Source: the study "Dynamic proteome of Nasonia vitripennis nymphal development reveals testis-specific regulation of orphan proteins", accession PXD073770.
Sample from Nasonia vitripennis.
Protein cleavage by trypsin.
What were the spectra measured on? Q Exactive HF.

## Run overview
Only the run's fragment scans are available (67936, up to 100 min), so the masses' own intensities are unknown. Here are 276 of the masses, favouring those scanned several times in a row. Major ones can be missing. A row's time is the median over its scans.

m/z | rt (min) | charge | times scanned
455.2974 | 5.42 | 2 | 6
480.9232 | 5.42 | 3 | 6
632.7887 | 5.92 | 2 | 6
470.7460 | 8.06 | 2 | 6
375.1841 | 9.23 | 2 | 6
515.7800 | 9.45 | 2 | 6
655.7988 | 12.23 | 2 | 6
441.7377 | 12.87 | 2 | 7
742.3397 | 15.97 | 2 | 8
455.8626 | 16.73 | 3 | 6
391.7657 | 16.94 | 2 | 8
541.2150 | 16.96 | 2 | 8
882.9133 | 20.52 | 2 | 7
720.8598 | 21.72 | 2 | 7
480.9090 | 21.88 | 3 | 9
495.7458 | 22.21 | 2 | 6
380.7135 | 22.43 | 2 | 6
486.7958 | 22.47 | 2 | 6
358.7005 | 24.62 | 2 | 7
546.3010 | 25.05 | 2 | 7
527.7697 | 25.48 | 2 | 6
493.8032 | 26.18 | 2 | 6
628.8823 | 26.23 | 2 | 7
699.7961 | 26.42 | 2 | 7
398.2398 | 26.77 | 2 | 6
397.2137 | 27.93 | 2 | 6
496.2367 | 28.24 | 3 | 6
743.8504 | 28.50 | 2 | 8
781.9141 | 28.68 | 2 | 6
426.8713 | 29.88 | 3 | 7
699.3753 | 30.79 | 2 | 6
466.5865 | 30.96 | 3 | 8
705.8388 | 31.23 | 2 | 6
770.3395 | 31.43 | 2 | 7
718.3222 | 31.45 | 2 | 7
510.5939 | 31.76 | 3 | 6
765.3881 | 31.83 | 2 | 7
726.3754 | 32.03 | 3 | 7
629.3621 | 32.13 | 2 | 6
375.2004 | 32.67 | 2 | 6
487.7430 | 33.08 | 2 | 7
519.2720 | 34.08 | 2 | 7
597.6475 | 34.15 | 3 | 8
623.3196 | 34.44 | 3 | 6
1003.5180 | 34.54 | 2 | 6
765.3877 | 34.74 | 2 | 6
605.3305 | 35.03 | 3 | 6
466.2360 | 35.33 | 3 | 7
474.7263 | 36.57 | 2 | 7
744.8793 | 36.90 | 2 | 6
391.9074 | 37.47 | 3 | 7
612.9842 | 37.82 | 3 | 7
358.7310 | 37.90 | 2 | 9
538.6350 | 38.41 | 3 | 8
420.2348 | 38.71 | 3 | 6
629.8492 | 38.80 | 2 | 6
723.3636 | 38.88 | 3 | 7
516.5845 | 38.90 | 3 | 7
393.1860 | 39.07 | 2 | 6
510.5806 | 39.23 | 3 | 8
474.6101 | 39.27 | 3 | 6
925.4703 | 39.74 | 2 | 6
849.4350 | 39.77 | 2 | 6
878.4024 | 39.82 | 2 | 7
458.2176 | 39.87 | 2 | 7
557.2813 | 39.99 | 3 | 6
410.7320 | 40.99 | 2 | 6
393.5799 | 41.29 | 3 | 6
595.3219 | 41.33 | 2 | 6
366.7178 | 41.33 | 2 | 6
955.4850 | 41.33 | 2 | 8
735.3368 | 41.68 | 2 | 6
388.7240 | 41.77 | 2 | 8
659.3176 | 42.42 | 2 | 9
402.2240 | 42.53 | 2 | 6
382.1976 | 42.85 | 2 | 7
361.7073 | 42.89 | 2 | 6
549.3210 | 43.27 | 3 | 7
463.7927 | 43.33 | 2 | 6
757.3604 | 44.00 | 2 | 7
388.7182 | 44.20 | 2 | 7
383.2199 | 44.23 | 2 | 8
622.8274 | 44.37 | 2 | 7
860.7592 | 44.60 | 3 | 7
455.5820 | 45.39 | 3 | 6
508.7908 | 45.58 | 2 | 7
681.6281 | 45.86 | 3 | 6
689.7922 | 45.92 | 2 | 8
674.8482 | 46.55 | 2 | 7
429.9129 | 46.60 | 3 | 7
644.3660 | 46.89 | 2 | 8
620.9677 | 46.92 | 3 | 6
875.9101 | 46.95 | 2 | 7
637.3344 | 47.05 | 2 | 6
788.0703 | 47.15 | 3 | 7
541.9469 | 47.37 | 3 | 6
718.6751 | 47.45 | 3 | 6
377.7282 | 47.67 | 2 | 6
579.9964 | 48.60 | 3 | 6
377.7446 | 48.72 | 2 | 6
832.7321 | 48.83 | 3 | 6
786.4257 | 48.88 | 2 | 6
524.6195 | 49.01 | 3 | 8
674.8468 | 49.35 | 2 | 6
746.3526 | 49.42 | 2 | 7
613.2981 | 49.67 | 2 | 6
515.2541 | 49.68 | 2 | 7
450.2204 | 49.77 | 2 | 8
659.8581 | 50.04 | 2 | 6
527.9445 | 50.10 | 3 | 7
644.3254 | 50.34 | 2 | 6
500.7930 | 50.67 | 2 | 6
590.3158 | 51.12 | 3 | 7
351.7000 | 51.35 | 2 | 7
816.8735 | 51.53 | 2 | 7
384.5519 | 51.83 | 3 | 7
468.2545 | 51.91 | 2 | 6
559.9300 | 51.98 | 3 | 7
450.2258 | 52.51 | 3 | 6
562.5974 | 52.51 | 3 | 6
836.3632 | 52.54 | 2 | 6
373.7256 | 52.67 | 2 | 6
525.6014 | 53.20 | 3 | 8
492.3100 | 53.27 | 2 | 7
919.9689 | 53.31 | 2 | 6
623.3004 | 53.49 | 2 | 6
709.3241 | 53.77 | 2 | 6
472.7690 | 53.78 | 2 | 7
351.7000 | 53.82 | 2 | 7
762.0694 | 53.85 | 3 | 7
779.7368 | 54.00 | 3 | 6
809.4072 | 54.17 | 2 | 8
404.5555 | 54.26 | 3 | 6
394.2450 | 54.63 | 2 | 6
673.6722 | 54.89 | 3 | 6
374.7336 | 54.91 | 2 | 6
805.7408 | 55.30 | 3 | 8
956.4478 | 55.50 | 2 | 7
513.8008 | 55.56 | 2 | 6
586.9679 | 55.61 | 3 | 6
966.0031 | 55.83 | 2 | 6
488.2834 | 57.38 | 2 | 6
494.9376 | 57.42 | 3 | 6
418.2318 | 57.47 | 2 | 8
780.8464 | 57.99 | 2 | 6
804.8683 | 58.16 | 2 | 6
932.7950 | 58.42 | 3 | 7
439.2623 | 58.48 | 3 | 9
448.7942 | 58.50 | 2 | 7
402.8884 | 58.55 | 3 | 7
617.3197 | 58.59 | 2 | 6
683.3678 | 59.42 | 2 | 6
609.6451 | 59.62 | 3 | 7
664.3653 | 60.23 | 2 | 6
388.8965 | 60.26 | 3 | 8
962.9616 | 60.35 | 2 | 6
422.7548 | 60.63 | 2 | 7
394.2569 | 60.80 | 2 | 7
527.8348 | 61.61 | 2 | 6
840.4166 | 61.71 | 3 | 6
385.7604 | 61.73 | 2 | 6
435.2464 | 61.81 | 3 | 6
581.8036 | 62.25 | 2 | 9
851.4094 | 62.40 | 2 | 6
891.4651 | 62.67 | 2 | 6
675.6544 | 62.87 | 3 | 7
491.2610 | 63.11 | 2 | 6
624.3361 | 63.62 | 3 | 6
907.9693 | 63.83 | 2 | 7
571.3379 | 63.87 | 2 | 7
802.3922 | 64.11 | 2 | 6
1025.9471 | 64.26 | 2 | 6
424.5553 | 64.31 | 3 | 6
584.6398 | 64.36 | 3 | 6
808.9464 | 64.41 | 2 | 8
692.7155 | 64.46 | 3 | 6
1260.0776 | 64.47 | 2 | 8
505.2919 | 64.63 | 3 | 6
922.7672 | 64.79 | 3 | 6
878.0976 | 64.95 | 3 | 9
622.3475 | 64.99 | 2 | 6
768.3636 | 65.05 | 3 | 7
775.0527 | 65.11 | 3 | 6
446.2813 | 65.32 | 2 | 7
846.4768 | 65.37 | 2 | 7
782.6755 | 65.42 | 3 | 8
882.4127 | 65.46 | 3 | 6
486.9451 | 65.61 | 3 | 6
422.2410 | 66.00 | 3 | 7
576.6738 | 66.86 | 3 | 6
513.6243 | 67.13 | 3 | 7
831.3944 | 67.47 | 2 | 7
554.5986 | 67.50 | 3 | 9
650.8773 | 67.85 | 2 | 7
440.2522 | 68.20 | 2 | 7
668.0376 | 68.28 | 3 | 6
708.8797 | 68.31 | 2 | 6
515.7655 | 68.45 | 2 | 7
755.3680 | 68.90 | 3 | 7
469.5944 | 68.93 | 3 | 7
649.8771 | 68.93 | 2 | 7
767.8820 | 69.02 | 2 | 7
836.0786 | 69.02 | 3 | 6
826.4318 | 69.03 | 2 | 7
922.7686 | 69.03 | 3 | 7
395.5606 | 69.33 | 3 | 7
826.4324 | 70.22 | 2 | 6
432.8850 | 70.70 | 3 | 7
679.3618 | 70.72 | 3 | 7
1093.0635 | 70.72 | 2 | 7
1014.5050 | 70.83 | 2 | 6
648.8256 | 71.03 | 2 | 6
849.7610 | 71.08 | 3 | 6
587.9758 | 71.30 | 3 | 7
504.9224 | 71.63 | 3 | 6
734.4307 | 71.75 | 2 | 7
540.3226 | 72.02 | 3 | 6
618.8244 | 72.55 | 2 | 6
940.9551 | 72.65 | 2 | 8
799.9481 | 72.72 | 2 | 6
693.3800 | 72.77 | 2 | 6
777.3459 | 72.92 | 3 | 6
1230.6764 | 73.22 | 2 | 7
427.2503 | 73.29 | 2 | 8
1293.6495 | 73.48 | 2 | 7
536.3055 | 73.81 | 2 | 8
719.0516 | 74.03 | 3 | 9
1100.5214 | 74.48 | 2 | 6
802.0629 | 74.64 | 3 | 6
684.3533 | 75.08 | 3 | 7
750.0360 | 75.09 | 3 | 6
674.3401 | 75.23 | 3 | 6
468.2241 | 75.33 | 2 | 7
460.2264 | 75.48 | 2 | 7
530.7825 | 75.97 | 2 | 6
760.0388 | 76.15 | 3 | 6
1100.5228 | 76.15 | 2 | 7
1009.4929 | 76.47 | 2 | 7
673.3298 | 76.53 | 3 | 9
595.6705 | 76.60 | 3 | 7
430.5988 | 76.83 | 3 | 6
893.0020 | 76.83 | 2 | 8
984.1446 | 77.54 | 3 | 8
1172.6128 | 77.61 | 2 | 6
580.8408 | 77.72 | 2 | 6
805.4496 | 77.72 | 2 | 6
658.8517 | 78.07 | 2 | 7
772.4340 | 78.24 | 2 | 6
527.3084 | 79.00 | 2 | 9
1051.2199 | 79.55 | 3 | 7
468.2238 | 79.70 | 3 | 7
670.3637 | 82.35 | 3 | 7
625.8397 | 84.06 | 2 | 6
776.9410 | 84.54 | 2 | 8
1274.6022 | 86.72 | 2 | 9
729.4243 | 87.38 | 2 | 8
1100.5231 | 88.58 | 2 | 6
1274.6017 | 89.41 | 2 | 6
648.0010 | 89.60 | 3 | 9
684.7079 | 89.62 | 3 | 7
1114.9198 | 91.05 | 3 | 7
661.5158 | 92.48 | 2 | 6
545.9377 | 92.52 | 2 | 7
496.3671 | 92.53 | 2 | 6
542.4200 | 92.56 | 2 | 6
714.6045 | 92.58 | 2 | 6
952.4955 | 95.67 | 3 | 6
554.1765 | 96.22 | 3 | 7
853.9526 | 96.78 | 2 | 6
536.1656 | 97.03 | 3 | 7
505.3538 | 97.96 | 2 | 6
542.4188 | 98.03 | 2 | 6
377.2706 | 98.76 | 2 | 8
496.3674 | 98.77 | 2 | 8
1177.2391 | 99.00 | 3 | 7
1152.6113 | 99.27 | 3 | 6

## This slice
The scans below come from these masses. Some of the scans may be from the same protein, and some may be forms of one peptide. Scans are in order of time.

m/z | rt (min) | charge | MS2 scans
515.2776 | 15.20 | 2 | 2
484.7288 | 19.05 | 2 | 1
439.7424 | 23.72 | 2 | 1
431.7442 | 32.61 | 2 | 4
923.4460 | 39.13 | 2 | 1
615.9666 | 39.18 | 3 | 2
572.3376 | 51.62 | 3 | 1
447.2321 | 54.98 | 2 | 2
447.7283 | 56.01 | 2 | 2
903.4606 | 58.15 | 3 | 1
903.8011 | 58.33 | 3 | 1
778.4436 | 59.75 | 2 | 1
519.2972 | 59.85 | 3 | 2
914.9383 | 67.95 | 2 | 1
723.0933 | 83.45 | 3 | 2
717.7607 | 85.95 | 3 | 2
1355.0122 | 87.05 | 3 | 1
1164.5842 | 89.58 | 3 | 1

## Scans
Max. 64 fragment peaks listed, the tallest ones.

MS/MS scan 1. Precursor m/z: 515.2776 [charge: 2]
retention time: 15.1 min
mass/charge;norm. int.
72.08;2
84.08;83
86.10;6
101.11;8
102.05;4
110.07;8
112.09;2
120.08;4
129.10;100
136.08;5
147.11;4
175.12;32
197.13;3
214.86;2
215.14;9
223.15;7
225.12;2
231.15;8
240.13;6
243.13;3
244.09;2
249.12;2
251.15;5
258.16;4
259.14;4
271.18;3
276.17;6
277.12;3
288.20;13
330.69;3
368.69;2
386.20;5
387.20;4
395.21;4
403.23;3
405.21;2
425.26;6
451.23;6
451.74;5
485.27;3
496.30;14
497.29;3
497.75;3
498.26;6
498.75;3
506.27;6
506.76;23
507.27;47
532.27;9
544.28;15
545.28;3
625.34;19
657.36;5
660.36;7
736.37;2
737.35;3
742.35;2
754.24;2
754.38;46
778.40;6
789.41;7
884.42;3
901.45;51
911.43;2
Ion assignments: 175.12 y1, 288.20 y2, 425.26 y3, 496.30 y4, 625.34 y5, 754.38 y6, 901.45 y7, 451.23 y7^2+, 276.17 b2, 405.21 b3, 742.35 b6, 271.18 y2-NH3, 736.37 y6-H2O, 737.35 y6-NH3, 368.69 y6-H2O^2+, 884.42 y7-NH3, 258.16 b2-H2O, 259.14 b2-NH3, 101.11 a1, 506.27 prec-H2O^2+, 506.76 prec-NH3^2+, 223.15 internal HI-CO, 249.12 internal FE-CO, 251.15 internal HI, 277.12 internal FE, 84.08 Imm-K-NH3, 86.10 Imm-L/I, 102.05 Imm-E, 110.07 Imm-H, 112.09 Imm-R-NH3, 120.08 Imm-F
Interpretation: KFEEAHIR (very strong, 99%)
Source protein: Proline dehydrogenase (A0A7M7QMS9)

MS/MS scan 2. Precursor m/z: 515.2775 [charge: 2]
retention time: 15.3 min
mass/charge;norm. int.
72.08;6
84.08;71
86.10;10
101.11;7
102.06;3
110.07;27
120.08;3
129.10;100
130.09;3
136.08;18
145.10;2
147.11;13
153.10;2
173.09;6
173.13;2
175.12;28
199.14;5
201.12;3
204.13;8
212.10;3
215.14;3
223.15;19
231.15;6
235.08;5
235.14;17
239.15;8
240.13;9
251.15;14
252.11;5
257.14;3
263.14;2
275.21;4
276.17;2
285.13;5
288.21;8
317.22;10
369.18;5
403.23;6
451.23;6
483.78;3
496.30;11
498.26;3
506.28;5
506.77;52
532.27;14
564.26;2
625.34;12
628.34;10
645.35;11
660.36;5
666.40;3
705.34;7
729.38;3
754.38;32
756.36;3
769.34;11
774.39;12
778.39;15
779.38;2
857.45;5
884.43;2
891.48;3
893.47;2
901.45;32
Same precursor as scan 1 and at about the same time. Recurring here: scan 1's b2, y1, y2, y4, y5, y6, y7 and y7^2+.
Ion assignments: 175.12 y1, 288.21 y2, 496.30 y4, 625.34 y5, 754.38 y6, 901.45 y7, 451.23 y7^2+, 276.17 b2, 369.18 y6-NH3^2+, 884.43 y7-NH3, 101.11 a1, 506.28 prec-H2O^2+, 506.77 prec-NH3^2+, 84.08 Imm-K-NH3, 86.10 Imm-L/I, 102.06 Imm-E, 110.07 Imm-H, 120.08 Imm-F
Interpretation: KFEEAHIR (very strong, 99%)
Source protein: Proline dehydrogenase (A0A7M7QMS9)

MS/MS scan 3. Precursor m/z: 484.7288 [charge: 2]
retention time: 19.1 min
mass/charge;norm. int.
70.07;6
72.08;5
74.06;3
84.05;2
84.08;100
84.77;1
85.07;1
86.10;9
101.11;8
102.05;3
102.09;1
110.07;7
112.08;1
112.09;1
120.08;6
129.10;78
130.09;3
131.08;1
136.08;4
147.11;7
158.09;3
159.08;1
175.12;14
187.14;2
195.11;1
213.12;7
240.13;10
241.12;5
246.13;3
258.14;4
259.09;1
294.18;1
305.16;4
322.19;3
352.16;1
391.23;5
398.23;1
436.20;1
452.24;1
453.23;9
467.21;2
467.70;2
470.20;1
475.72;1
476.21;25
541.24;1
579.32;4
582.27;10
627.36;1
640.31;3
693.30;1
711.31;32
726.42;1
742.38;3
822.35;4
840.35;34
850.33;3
Ion assignments: 175.12 y1, 322.19 y2, 453.23 y3, 582.27 y4, 711.31 y5, 840.35 y6, 258.14 b2, 158.09 y1-NH3, 305.16 y2-NH3, 436.20 y3-NH3, 693.30 y5-H2O, 822.35 y6-H2O, 240.13 b2-H2O, 241.12 b2-NH3, 101.11 a1, 475.72 prec-H2O^2+, 476.21 prec-NH3^2+, 84.05 Imm-E-H2O, 84.08 Imm-K-NH3, 102.05 Imm-E, 112.09 Imm-R-NH3, 120.08 Imm-F
Interpretation: KEEEMFR (very strong, 99%)
Source protein: Proline dehydrogenase (A0A7M7QMS9)

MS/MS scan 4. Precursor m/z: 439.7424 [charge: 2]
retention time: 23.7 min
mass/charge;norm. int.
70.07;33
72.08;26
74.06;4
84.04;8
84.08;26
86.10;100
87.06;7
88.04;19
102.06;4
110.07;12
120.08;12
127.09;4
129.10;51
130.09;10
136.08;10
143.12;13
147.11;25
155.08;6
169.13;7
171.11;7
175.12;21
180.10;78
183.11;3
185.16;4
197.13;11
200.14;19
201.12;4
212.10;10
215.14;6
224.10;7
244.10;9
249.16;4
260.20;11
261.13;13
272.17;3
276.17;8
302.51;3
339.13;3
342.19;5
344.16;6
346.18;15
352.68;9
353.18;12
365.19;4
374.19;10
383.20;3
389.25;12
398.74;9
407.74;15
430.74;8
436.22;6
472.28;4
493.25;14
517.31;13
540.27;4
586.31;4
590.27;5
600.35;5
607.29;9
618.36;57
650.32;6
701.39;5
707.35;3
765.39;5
Ion assignments: 175.12 y1, 276.17 y2, 389.25 y3, 517.31 y4, 618.36 y5, 765.39 y6, 383.20 y6^2+, 261.13 b2, 600.35 y5-H2O, 701.39 y6-CH4SO, 374.19 y6-H2O^2+, 197.13 b2-CH4SO, 344.16 b3-H2O, 407.74 prec-CH4SO^2+, 430.74 prec-H2O^2+, 74.06 Imm-T, 84.04 Imm-Q-NH3, 86.10 Imm-L/I
Interpretation: LM[+15.9949]TQLTR (very strong, 99%)
Source protein: Proline dehydrogenase (A0A7M7QMS9)

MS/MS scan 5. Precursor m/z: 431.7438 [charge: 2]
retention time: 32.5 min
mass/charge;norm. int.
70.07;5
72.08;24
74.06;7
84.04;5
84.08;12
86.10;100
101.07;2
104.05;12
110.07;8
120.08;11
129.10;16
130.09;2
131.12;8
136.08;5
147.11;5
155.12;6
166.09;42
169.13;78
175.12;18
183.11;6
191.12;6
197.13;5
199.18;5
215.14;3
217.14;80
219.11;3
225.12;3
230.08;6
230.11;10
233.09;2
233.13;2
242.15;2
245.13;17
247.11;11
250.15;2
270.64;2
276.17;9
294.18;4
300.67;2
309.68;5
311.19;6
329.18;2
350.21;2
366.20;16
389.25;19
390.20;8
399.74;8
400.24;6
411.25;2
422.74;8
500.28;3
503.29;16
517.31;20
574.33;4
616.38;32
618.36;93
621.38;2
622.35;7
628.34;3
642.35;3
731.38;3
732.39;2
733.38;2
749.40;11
Relative to scan 4, this peptide measures about 16.00 Da lighter. The peaks in common include that scan's y1, y2, y3, y4 and y5. Shifted by that mass: scan 4's b2 to 245.13, y6 to 749.40.
Ion assignments: 175.12 y1, 276.17 y2, 389.25 y3, 517.31 y4, 618.36 y5, 309.68 y5^2+, 749.40 y6, 245.13 b2, 500.28 y4-NH3, 250.15 y4-H2O^2+, 300.67 y5-H2O^2+, 731.38 y6-H2O, 366.20 y6-H2O^2+, 217.14 a2, 422.74 prec-H2O^2+, 197.13 internal LT-H2O, 215.14 internal LT, 230.11 internal TQ, 233.09 internal MT, 242.15 internal QL, 74.06 Imm-T, 84.04 Imm-Q-NH3, 86.10 Imm-L/I, 101.07 Imm-Q, 104.05 Imm-M
Interpretation: LMTQLTR (very strong, 99%)
Source protein: Proline dehydrogenase (A0A7M7QMS9)

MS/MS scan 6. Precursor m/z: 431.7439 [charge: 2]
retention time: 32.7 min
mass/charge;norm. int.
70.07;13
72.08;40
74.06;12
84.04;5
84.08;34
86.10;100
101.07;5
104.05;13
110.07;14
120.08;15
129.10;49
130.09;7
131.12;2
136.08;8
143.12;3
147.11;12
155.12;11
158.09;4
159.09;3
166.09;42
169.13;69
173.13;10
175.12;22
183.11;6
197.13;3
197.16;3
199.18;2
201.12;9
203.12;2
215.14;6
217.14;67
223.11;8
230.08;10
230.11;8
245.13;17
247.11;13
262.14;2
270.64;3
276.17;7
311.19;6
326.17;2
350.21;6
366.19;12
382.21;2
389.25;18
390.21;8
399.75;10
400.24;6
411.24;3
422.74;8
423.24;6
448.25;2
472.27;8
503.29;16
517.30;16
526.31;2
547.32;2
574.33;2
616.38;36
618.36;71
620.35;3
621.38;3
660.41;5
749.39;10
The same precursor as scan 5 and at about the same time. Recurring here: scan 5's b2, y1, y2, y3, y4, y5 and y6.
Ion assignments: 175.12 y1, 276.17 y2, 389.25 y3, 517.30 y4, 618.36 y5, 749.39 y6, 245.13 b2, 158.09 y1-NH3, 366.19 y6-H2O^2+, 217.14 a2, 422.74 prec-H2O^2+, 74.06 Imm-T, 84.04 Imm-Q-NH3, 86.10 Imm-L/I, 101.07 Imm-Q, 104.05 Imm-M
Interpretation: LMTQLTR (very strong, 99%)
Source protein: Proline dehydrogenase (A0A7M7QMS9)

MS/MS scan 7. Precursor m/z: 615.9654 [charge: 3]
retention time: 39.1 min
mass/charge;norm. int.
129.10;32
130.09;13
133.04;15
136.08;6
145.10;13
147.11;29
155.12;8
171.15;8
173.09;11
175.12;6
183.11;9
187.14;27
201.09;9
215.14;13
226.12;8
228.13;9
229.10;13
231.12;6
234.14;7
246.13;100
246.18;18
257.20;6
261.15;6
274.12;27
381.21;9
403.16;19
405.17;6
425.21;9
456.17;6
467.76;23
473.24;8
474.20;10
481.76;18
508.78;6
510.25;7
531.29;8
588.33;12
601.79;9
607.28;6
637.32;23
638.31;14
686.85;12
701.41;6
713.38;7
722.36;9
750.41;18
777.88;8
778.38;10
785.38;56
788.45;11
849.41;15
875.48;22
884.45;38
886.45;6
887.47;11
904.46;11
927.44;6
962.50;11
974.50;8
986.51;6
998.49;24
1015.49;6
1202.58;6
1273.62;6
Ion assignments: 147.11 y1, 246.18 y2, 750.41 y8, 887.47 y9, 974.50 y10, 1202.58 y12, 601.79 y12^2+, 1273.62 y13, 637.32 y13^2+, 686.85 y14^2+, 722.36 y15^2+, 274.12 b2, 403.16 b3, 474.20 b4, 129.10 y1-H2O, 130.09 y1-NH3, 777.88 y16-H2O^2+, 778.38 y16-NH3^2+, 133.04 a1, 246.13 a2
Interpretation: C[+57.0215]LEAVANNSHGAGFTAVK (strong, 90%)
Source protein: Proline dehydrogenase (A0A7M7QMS9)

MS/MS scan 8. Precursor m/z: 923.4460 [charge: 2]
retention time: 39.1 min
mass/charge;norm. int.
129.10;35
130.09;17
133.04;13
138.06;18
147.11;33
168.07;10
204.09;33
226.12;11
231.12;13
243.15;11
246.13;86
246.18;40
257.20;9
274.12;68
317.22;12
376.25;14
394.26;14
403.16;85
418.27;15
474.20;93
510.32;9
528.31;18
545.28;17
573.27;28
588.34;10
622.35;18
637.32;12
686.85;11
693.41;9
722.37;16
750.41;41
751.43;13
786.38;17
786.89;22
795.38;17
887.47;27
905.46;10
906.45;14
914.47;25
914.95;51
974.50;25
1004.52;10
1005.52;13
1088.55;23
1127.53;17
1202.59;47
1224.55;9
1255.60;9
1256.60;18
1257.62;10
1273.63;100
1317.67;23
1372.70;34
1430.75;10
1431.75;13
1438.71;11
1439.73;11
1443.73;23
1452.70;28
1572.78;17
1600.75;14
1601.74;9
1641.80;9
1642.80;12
Same neutral mass as scan 7, at another charge and at about the same time. Shared peaks include scan 7's y8, y9, y10, y12, y13, y13^2+, y14^2+ and y15^2+.
Ion assignments: 147.11 y1, 246.18 y2, 317.22 y3, 418.27 y4, 622.35 y6, 750.41 y8, 887.47 y9, 974.50 y10, 1088.55 y11, 1202.59 y12, 1273.63 y13, 637.32 y13^2+, 1372.70 y14, 686.85 y14^2+, 1443.73 y15, 722.37 y15^2+, 1572.78 y16, 786.89 y16^2+, 274.12 b2, 403.16 b3, 474.20 b4, 573.27 b5, 1224.55 b12, 129.10 y1-H2O, 130.09 y1-NH3, 1256.60 y13-NH3, 133.04 a1, 246.13 a2, 545.28 a5
Interpretation: C[+57.0215]LEAVANNSHGAGFTAVK (very strong, 99%)
Source protein: Proline dehydrogenase (A0A7M7QMS9)

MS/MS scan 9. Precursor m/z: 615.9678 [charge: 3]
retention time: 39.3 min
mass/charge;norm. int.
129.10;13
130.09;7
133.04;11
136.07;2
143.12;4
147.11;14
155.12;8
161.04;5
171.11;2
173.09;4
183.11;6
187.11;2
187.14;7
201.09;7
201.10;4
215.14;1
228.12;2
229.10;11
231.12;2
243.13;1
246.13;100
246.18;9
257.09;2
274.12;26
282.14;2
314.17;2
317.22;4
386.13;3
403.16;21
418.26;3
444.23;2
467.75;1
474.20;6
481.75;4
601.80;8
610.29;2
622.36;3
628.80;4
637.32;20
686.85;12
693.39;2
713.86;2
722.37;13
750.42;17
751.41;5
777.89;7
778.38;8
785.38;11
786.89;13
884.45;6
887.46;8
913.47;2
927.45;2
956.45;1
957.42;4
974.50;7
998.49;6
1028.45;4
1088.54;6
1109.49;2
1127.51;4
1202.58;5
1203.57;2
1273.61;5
Same neutral mass as scan 8, in a different charge state and at about the same time. Shared peaks include scan 8's y10, y11, y12, y13, y13^2+, y14^2+, y15^2+ and y16^2+.
Ion assignments: 147.11 y1, 246.18 y2, 317.22 y3, 418.26 y4, 622.36 y6, 693.39 y7, 750.42 y8, 887.46 y9, 444.23 y9^2+, 974.50 y10, 1088.54 y11, 1202.58 y12, 601.80 y12^2+, 1273.61 y13, 637.32 y13^2+, 686.85 y14^2+, 722.37 y15^2+, 786.89 y16^2+, 274.12 b2, 403.16 b3, 474.20 b4, 129.10 y1-H2O, 130.09 y1-NH3, 628.80 y13-NH3^2+, 713.86 y15-NH3^2+, 777.89 y16-H2O^2+, 778.38 y16-NH3^2+, 133.04 a1, 246.13 a2, 610.29 prec-NH3^3+, 143.12 internal AV-CO, 171.11 internal AV, 173.09 internal TA, 201.09 internal EA, 215.14 internal LE-CO, 243.13 internal LE, 314.17 internal LEA
Interpretation: C[+57.0215]LEAVANNSHGAGFTAVK (very strong, 99%)
Source protein: Proline dehydrogenase (A0A7M7QMS9)

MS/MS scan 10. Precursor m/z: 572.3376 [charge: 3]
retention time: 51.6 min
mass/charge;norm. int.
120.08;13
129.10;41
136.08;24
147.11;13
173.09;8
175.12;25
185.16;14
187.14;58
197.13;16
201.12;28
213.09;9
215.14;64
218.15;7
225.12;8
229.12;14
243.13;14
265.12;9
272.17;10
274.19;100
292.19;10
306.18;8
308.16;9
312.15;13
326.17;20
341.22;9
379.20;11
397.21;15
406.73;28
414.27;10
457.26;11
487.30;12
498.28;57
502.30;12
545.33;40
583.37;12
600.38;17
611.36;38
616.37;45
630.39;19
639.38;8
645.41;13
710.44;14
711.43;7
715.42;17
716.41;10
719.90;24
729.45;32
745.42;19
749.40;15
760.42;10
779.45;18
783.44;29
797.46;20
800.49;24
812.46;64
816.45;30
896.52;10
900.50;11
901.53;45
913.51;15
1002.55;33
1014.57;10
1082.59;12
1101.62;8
Ion assignments: 175.12 y1, 274.19 y2, 502.30 y4, 630.39 y5, 745.42 y6, 816.45 y7, 1002.55 y9, 1101.62 y10, 498.28 b4, 611.36 b5, 306.18 b5^2+, 797.46 b7, 896.52 b8, 1082.59 b10, 719.90 b13^2+, 779.45 b7-H2O, 583.37 a5
Interpretation: RLNNIVSVADKLDVR with an M+3 precursor (very strong, 99%)
Source protein: Proline dehydrogenase (A0A7M7QMS9)

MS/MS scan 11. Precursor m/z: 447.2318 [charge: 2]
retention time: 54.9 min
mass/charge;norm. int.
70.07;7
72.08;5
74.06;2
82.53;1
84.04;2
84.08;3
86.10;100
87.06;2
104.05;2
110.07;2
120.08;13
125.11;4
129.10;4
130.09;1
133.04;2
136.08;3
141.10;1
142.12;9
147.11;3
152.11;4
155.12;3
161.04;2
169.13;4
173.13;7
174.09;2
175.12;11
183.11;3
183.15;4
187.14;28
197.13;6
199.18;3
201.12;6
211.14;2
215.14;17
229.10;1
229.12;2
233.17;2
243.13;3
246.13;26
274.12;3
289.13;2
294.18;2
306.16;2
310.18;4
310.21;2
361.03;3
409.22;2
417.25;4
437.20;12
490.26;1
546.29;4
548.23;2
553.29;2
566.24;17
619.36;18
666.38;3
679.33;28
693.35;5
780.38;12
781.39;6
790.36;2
Ion assignments: 175.12 y1, 306.16 y2, 437.20 y3, 566.24 y4, 679.33 y5, 780.38 y6, 215.14 b2, 289.13 y2-NH3, 548.23 y4-H2O, 197.13 b2-H2O, 310.21 b3-H2O, 187.14 a2, 243.13 internal LE, 74.06 Imm-T, 84.04 Imm-E-H2O, 86.10 Imm-L/I, 104.05 Imm-M
Interpretation: LTLEMMR (very strong, 99%)
Source protein: Proline dehydrogenase (A0A7M7QMS9)

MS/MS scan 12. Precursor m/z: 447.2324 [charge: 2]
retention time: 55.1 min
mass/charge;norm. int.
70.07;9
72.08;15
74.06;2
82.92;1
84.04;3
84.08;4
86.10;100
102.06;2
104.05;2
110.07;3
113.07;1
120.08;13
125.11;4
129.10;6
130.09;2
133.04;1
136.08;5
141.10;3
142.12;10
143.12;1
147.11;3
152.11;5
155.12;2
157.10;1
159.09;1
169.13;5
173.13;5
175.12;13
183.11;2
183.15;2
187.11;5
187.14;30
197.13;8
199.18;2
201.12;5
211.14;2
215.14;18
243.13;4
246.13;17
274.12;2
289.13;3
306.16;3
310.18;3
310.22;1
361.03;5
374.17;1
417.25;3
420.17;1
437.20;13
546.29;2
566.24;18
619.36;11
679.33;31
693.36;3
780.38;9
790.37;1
Same precursor as scan 11 and at about the same time. Recurring here: that scan's b2, y1, y2, y3, y4, y5 and y6.
Ion assignments: 175.12 y1, 306.16 y2, 437.20 y3, 566.24 y4, 679.33 y5, 780.38 y6, 215.14 b2, 289.13 y2-NH3, 420.17 y3-NH3, 197.13 b2-H2O, 310.22 b3-H2O, 187.14 a2, 243.13 internal LE, 374.17 internal LEM, 74.06 Imm-T, 84.04 Imm-E-H2O, 86.10 Imm-L/I, 102.06 Imm-E, 104.05 Imm-M
Interpretation: LTLEMMR (very strong, 99%)
Source protein: Proline dehydrogenase (A0A7M7QMS9)

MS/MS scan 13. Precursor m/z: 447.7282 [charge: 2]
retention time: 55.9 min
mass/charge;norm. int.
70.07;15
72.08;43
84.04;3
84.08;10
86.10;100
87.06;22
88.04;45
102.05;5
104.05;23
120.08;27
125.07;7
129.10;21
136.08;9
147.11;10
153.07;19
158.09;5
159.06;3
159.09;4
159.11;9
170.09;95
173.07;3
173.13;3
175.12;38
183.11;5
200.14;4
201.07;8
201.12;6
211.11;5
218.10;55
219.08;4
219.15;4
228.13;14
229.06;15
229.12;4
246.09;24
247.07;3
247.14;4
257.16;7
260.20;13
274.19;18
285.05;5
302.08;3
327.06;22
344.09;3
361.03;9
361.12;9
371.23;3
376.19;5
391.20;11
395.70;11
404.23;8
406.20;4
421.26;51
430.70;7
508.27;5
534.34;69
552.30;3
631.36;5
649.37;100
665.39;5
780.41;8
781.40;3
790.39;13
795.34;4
Ion assignments: 175.12 y1, 274.19 y2, 421.26 y3, 534.34 y4, 649.37 y5, 780.41 y6, 246.09 b2, 361.12 b3, 158.09 y1-NH3, 257.16 y2-NH3, 404.23 y3-NH3, 631.36 y5-H2O, 229.06 b2-NH3, 344.09 b3-NH3, 87.06 a1, 218.10 a2, 201.12 internal DI-CO, 219.08 internal MD-CO, 219.15 internal FV-CO, 229.12 internal DI, 247.07 internal MD, 247.14 internal FV, 376.19 internal DIF, 72.08 Imm-V, 86.10 Imm-L/I, 88.04 Imm-D, 104.05 Imm-M, 120.08 Imm-F
Interpretation: NMDIFVR (very strong, 99%)
Source protein: Proline dehydrogenase (A0A7M7QMS9)

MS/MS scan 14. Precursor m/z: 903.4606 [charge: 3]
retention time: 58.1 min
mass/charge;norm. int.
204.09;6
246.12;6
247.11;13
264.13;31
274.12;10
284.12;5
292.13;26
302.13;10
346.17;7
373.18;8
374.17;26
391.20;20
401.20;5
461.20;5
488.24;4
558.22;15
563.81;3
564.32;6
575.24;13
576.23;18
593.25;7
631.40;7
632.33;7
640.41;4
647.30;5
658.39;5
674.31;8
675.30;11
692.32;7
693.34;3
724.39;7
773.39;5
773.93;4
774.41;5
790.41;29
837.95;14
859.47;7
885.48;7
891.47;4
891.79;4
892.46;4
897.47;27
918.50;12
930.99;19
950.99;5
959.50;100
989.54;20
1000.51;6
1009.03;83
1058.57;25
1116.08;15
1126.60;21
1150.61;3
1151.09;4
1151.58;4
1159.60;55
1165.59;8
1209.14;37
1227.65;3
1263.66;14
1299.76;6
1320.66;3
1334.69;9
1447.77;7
Ion assignments: 564.32 y4, 790.41 y6, 918.50 y7, 989.54 y8, 1126.60 y9, 563.81 y9^2+, 1263.66 y10, 632.33 y10^2+, 1334.69 y11, 1447.77 y12, 724.39 y12^2+, 773.93 y13^2+, 837.95 y15^2+, 930.99 y17^2+, 959.50 y18^2+, 1009.03 y19^2+, 1058.57 y20^2+, 1116.08 y21^2+, 1159.60 y22^2+, 1209.14 y23^2+, 292.13 b2, 391.20 b3, 593.25 b5, 692.32 b6, 1000.51 y19-NH3^2+, 274.12 b2-H2O, 373.18 b3-H2O, 374.17 b3-NH3, 461.20 b4-NH3, 575.24 b5-H2O, 576.23 b5-NH3, 674.31 b6-H2O, 675.30 b6-NH3, 773.39 b7-H2O, 950.99 b19-H2O^2+, 264.13 a2, 897.47 prec-H2O^3+, 284.12 internal VSD-H2O, 302.13 internal VSD, 401.20 internal VSDV
Interpretation: QYVSDVVGGEGAVLAHHAKPEIFER (very strong, 99%)
Source protein: Proline dehydrogenase (A0A7M7QMS9)

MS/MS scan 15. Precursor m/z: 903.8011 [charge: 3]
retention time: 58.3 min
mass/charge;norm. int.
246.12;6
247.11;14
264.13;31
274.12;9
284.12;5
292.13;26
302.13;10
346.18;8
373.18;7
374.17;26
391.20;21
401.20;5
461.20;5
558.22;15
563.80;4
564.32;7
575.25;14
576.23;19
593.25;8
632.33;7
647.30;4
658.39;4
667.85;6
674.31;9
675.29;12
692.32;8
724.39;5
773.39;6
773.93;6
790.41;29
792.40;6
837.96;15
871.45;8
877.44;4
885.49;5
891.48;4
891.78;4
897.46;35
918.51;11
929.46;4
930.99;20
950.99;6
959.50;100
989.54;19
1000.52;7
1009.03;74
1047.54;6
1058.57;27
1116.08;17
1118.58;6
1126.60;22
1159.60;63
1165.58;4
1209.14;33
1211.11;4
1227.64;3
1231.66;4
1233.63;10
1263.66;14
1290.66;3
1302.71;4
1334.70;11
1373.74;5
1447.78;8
Ion assignments: 564.32 y4, 790.41 y6, 918.51 y7, 989.54 y8, 1126.60 y9, 563.80 y9^2+, 1263.66 y10, 632.33 y10^2+, 1334.70 y11, 667.85 y11^2+, 1447.78 y12, 724.39 y12^2+, 773.93 y13^2+, 837.96 y15^2+, 930.99 y17^2+, 959.50 y18^2+, 1009.03 y19^2+, 1058.57 y20^2+, 1116.08 y21^2+, 1159.60 y22^2+, 1209.14 y23^2+, 1290.66 y24^2+, 292.13 b2, 391.20 b3, 593.25 b5, 692.32 b6, 1000.52 y19-NH3^2+, 274.12 b2-H2O, 373.18 b3-H2O, 374.17 b3-NH3, 461.20 b4-NH3, 575.25 b5-H2O, 576.23 b5-NH3, 674.31 b6-H2O, 675.29 b6-NH3, 950.99 b19-H2O^2+, 264.13 a2, 897.46 prec-H2O^3+, 284.12 internal VSD-H2O, 302.13 internal VSD, 401.20 internal VSDV
Interpretation: QYVSDVVGGEGAVLAHHAKPEIFER with an M+1 precursor (very strong, 99%)
Source protein: Proline dehydrogenase (A0A7M7QMS9)

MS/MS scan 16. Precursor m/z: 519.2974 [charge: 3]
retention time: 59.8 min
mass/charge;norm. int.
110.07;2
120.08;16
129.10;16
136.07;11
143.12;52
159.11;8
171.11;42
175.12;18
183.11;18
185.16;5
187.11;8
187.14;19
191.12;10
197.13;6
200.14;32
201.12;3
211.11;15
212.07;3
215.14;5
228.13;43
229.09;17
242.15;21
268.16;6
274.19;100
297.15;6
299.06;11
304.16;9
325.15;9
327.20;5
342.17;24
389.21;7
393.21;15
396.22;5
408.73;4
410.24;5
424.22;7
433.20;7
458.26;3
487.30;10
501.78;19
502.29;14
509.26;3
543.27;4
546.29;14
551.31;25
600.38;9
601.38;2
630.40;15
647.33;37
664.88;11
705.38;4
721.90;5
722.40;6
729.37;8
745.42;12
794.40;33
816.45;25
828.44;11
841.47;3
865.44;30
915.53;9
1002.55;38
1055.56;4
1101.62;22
Ion assignments: 175.12 y1, 274.19 y2, 389.21 y3, 502.29 y4, 630.40 y5, 745.42 y6, 816.45 y7, 408.73 y7^2+, 915.53 y8, 458.26 y8^2+, 1002.55 y9, 501.78 y9^2+, 1101.62 y10, 551.31 y10^2+, 664.88 y12^2+, 721.90 y13^2+, 228.13 b2, 342.17 b3, 211.11 b2-NH3, 325.15 b3-NH3, 200.14 a2, 159.11 internal VS-CO, 187.11 internal VS, 229.09 internal NN, 327.20 internal NIV, 722.40 y13^2+ 13C
Interpretation: LNNIVSVADKLDVR (very strong, 99%)
Source protein: Proline dehydrogenase (A0A7M7QMS9)
Probable second peptide in the scan: GLAFTLEER (2+), giving 171.11 b2, 242.15 b3, 304.16 y2, 433.20 y3, 546.29 y4, 647.33 y5, 794.40 y6, 865.44 y7

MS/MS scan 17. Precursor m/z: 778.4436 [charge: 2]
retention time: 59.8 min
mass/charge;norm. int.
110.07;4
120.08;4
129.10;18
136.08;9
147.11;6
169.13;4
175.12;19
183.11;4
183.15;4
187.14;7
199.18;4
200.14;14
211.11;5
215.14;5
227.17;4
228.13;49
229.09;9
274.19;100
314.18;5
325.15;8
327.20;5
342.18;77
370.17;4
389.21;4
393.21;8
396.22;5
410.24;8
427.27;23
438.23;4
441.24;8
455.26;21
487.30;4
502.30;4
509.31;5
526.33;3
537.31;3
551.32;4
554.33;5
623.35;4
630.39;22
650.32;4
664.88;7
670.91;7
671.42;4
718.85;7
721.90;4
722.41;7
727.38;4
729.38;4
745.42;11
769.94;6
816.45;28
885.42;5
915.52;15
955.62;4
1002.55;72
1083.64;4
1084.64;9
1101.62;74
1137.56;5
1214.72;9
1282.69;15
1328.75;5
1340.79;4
Same neutral mass as scan 16, at another charge and at about the same time. The peaks in common include scan 16's y6, y7, y8, y9, y10, y10^2+, y12^2+ and y13^2+.
Ion assignments: 175.12 y1, 274.19 y2, 389.21 y3, 502.30 y4, 630.39 y5, 745.42 y6, 816.45 y7, 915.52 y8, 1002.55 y9, 1101.62 y10, 551.32 y10^2+, 1214.72 y11, 1328.75 y12, 664.88 y12^2+, 721.90 y13^2+, 228.13 b2, 342.18 b3, 455.26 b4, 554.33 b5, 1282.69 b12, 211.11 b2-NH3, 325.15 b3-NH3, 438.23 b4-NH3, 537.31 b5-NH3, 623.35 b6-H2O, 200.14 a2, 314.18 a3, 427.27 a4, 526.33 a5, 229.09 internal NN, 327.20 internal NIV, 441.24 internal NNIV
Interpretation: LNNIVSVADKLDVR (very strong, 99%)
Source protein: Proline dehydrogenase (A0A7M7QMS9)

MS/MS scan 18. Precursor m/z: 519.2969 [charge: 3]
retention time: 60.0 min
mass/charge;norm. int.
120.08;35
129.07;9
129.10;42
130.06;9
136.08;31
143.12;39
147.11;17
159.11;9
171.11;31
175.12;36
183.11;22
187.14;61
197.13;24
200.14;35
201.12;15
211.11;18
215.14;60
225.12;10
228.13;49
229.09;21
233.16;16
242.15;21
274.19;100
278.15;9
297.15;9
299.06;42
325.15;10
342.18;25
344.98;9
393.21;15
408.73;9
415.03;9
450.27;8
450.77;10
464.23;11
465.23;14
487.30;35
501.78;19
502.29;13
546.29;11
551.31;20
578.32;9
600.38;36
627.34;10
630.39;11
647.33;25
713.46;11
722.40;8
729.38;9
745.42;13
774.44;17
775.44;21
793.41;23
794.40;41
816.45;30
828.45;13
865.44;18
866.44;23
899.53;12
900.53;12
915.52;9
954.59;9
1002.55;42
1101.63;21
The same precursor as scan 16 and at about the same time. Shared peaks include that scan's y6, y7, y7^2+, y8, y9, y9^2+, y10 and y10^2+.
Ion assignments: 175.12 y1, 274.19 y2, 502.29 y4, 630.39 y5, 745.42 y6, 816.45 y7, 408.73 y7^2+, 915.52 y8, 1002.55 y9, 501.78 y9^2+, 1101.63 y10, 551.31 y10^2+, 228.13 b2, 342.18 b3, 211.11 b2-NH3, 325.15 b3-NH3, 200.14 a2
Interpretation: LNNIVSVADKLDVR (very strong, 99%)
Source protein: Proline dehydrogenase (A0A7M7QMS9)
Probable second peptide in the scan: GLAFTLEER (2+), giving 171.11 b2, 242.15 b3, 546.29 y4, 647.33 y5, 794.40 y6, 865.44 y7

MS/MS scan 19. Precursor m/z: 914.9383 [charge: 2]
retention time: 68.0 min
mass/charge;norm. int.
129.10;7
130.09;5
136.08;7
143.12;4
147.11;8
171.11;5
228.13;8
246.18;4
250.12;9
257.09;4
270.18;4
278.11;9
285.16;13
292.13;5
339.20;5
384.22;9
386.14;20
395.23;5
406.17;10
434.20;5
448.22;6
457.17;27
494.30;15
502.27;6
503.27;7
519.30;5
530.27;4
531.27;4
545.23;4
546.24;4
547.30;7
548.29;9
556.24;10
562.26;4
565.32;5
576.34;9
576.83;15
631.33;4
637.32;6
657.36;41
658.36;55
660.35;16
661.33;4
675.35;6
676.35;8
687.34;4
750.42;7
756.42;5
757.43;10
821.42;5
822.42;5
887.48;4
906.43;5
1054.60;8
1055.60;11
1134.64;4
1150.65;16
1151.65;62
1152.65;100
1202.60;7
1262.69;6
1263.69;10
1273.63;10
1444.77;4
Relative to scan 7, this peptide measures about 17.01 Da lighter. The peaks in common include that scan's y1, y2, y8, y9, y12, y13 and y13^2+. Shifted by that mass: scan 7's b4 to 457.17.
Ion assignments: 147.11 y1, 246.18 y2, 750.42 y8, 887.48 y9, 1202.60 y12, 1273.63 y13, 637.32 y13^2+, 257.09 b2, 386.14 b3, 457.17 b4, 556.24 b5, 129.10 y1-H2O, 130.09 y1-NH3, 906.43 prec-NH3^2+
Interpretation: C[+39.9949]LEAVANNSHGAGFTAVK (moderate, 75%)
Source protein: Proline dehydrogenase (A0A7M7QMS9), if the peptide is right

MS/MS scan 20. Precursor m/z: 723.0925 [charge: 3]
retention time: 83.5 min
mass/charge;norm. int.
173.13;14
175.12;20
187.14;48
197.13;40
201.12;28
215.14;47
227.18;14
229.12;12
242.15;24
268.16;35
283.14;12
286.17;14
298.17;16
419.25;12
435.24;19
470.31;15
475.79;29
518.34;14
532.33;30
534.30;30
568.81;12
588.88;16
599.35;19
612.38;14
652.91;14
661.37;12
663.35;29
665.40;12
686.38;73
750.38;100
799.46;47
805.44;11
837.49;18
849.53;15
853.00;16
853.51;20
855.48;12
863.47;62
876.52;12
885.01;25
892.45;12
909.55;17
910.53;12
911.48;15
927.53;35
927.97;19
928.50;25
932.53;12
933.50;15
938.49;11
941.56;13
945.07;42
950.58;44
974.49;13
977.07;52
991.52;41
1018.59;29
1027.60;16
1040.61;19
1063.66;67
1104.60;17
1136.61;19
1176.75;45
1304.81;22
Ion assignments: 175.12 y1, 435.24 y3, 534.30 y4, 663.35 y5, 750.38 y6, 863.47 y7, 991.52 y8, 1104.60 y9, 885.01 y15^2+, 977.07 y17^2+, 1027.60 y18^2+, 215.14 b2, 286.17 b3, 612.38 b6, 837.49 b8, 419.25 b8^2+, 950.58 b9, 475.79 b9^2+, 1063.66 b10, 532.33 b10^2+, 1176.75 b11, 588.88 b11^2+, 1304.81 b12, 652.91 b12^2+, 470.31 y4-CH4SO, 599.35 y5-CH4SO, 686.38 y6-CH4SO, 799.46 y7-CH4SO, 927.53 y8-CH4SO, 974.49 y8-NH3, 1040.61 y9-CH4SO, 853.00 y15-CH4SO^2+, 945.07 y17-CH4SO^2+, 1018.59 y18-H2O^2+, 197.13 b2-H2O, 268.16 b3-H2O, 187.14 a2, 173.13 internal LS-CO, 201.12 internal LS, 227.18 internal LL, 229.12 internal EV, 242.15 internal QL, 853.51 y15-CH4SO^2+ 13C
Interpretation: LTALGRPQLLLQLSEVIM[+15.9949]R (very strong, 99%)
Source protein: Proline dehydrogenase (A0A7M7QMS9)

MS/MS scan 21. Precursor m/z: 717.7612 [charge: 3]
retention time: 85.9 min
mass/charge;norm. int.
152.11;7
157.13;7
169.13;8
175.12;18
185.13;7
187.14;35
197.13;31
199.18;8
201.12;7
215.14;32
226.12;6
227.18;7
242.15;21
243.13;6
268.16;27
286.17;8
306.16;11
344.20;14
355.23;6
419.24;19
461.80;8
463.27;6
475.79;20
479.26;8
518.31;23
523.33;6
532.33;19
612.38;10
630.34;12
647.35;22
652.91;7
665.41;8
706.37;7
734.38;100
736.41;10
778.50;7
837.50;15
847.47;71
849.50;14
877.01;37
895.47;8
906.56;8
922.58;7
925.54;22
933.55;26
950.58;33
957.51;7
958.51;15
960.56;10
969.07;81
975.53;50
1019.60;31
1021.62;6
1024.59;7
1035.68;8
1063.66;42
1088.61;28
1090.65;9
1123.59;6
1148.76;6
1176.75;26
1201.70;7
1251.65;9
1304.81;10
Compared with scan 20, the neutral mass is about 15.99 Da lighter. The peaks in common include scan 20's b9, b9^2+, b10, b10^2+, b11, b12, b12^2+ and y1. Moved by the same mass: scan 20's y3 to 419.24, y4 to 518.31, y5 to 647.35, y6 to 734.38, y7 to 847.47.
Ion assignments: 175.12 y1, 306.16 y2, 419.24 y3, 518.31 y4, 647.35 y5, 734.38 y6, 847.47 y7, 975.53 y8, 1088.61 y9, 1201.70 y10, 877.01 y15^2+, 933.55 y16^2+, 969.07 y17^2+, 1019.60 y18^2+, 215.14 b2, 286.17 b3, 612.38 b6, 837.50 b8, 950.58 b9, 475.79 b9^2+, 1063.66 b10, 532.33 b10^2+, 1176.75 b11, 1304.81 b12, 652.91 b12^2+, 957.51 y8-H2O, 958.51 y8-NH3, 479.26 y8-H2O^2+, 960.56 y17-NH3^2+, 197.13 b2-H2O, 268.16 b3-H2O, 523.33 b10-H2O^2+, 187.14 a2, 922.58 a9, 157.13 internal AL-CO, 185.13 internal AL, 199.18 internal LL-CO, 201.12 internal LS, 226.12 internal PQ, 227.18 internal LL, 242.15 internal QL, 344.20 internal VIM, 355.23 internal QLL
Interpretation: LTALGRPQLLLQLSEVIMR (very strong, 99%)
Source protein: Proline dehydrogenase (A0A7M7QMS9)

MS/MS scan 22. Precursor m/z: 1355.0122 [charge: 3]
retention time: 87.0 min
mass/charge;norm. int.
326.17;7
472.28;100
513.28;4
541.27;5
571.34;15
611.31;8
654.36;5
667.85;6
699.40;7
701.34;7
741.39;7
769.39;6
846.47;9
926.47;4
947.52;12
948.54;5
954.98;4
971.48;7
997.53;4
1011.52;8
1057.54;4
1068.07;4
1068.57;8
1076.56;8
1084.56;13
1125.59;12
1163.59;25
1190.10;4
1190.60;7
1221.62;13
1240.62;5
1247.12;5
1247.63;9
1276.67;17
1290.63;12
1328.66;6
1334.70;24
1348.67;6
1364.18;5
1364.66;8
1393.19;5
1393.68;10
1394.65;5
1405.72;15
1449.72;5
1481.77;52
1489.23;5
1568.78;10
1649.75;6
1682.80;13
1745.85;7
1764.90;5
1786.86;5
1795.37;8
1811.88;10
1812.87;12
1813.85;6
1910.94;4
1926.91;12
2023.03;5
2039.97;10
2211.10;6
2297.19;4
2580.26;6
Ion assignments: 472.28 y4, 571.34 y5, 699.40 y6, 846.47 y7, 947.52 y8, 1076.56 y9, 1163.59 y10, 1276.67 y11, 1405.72 y12, 1568.78 y13, 1682.80 y14, 1811.88 y15, 1926.91 y16, 2039.97 y17, 2580.26 y22, 1290.63 y22^2+, 1364.18 y23^2+, 1489.23 y25^2+, 701.34 b6, 971.48 b9, 1084.56 b10, 1221.62 b11, 611.31 b11^2+, 1334.70 b12, 667.85 b12^2+, 1481.77 b13, 741.39 b13^2+, 1764.90 b15, 926.47 b16^2+, 954.98 b17^2+, 1011.52 b18^2+, 1068.07 b19^2+, 1125.59 b20^2+, 1190.10 b21^2+, 1247.12 b22^2+, 1328.66 b23^2+, 1393.19 b24^2+, 1449.72 b25^2+, 1745.85 b30^2+, 1795.37 b31^2+, 1786.86 b31-NH3^2+, 1348.67 prec-NH3^3+, 326.17 internal PDI, 541.27 internal PWSGI, 654.36 internal PWSGIL, 1190.60 b21^2+ 13C, 1247.63 b22^2+ 13C, 1393.68 b24^2+ 13C
Interpretation: IQSDKEGNVIHLFPWSGILDENYELSETFQVPDIK with an M+2 precursor (very strong, 99%)
Source protein: Proline dehydrogenase (A0A7M7QMS9)

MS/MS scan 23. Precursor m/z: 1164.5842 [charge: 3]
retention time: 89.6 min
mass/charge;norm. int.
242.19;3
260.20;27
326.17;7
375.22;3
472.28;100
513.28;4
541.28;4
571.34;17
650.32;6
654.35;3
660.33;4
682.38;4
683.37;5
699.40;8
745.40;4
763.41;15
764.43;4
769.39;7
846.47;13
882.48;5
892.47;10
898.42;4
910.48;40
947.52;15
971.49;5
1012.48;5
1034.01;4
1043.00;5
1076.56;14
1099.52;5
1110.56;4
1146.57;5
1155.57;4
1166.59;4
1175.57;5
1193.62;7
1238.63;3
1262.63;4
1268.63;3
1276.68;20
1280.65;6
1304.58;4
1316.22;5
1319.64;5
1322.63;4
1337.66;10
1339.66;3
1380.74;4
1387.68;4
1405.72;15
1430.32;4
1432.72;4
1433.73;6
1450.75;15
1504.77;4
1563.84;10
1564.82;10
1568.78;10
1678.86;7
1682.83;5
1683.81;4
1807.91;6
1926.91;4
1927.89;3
Ion assignments: 260.20 y2, 375.22 y3, 472.28 y4, 571.34 y5, 699.40 y6, 846.47 y7, 947.52 y8, 1076.56 y9, 1276.68 y11, 1405.72 y12, 1568.78 y13, 1682.83 y14, 1926.91 y16, 650.32 b6, 763.41 b7, 910.48 b8, 1193.62 b10, 1280.65 b11, 1337.66 b12, 1450.75 b13, 1563.84 b14, 1678.86 b15, 1807.91 b16, 1043.00 b18^2+, 1322.63 b23^2+, 242.19 y2-H2O, 682.38 y6-NH3, 1146.57 y10-NH3, 745.40 b7-H2O, 892.47 b8-H2O, 1262.63 b11-H2O, 1319.64 b12-H2O, 660.33 b12-H2O^2+, 1432.72 b13-H2O, 1433.73 b13-NH3, 1034.01 b18-H2O^2+, 882.48 a8, 326.17 internal PDI, 541.28 internal PWSGI
Interpretation: EGNVIHLFPWSGILDENYELSETFQVPDIK with an M+2 precursor (very strong, 98%)
Source protein: Proline dehydrogenase (A0A7M7QMS9)

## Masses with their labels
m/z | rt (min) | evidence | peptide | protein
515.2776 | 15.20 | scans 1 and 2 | KFEEAHIR | Proline dehydrogenase (A0A7M7QMS9)
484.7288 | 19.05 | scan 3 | KEEEMFR | Proline dehydrogenase (A0A7M7QMS9)
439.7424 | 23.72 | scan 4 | LM[+15.9949]TQLTR | Proline dehydrogenase (A0A7M7QMS9)
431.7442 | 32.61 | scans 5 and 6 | LMTQLTR | Proline dehydrogenase (A0A7M7QMS9)
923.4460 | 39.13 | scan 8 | C[+57.0215]LEAVANNSHGAGFTAVK | Proline dehydrogenase (A0A7M7QMS9)
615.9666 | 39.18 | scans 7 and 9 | C[+57.0215]LEAVANNSHGAGFTAVK | Proline dehydrogenase (A0A7M7QMS9)
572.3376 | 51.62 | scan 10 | RLNNIVSVADKLDVR with an M+3 precursor | Proline dehydrogenase (A0A7M7QMS9)
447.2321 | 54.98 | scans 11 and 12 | LTLEMMR | Proline dehydrogenase (A0A7M7QMS9)
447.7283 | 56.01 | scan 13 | NMDIFVR | Proline dehydrogenase (A0A7M7QMS9)
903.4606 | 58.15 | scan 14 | QYVSDVVGGEGAVLAHHAKPEIFER | Proline dehydrogenase (A0A7M7QMS9)
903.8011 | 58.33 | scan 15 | QYVSDVVGGEGAVLAHHAKPEIFER with an M+1 precursor | Proline dehydrogenase (A0A7M7QMS9)
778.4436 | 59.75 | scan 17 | LNNIVSVADKLDVR | Proline dehydrogenase (A0A7M7QMS9)
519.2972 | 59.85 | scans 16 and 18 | LNNIVSVADKLDVR | Proline dehydrogenase (A0A7M7QMS9)
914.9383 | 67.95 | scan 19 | C[+39.9949]LEAVANNSHGAGFTAVK (uncertain) | Proline dehydrogenase (A0A7M7QMS9), if the peptide is right
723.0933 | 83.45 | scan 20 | LTALGRPQLLLQLSEVIM[+15.9949]R | Proline dehydrogenase (A0A7M7QMS9)
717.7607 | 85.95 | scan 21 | LTALGRPQLLLQLSEVIMR | Proline dehydrogenase (A0A7M7QMS9)
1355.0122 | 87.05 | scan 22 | IQSDKEGNVIHLFPWSGILDENYELSETFQVPDIK with an M+2 precursor | Proline dehydrogenase (A0A7M7QMS9)
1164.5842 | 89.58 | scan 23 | EGNVIHLFPWSGILDENYELSETFQVPDIK with an M+2 precursor | Proline dehydrogenase (A0A7M7QMS9)

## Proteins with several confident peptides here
- Scans 1, 2, 3, 4, 5, 6, 7, 8, 9, 10, 11, 12, 13, 14, 15, 16, 17, 18, 20, 21, 22 and 23: 12 peptides of Proline dehydrogenase (A0A7M7QMS9). These scans cover residues 211-254, 257-289, 301-335, 342-355, 360-374 and 391-397 of its 611 residues. Scan 19 may belong here too.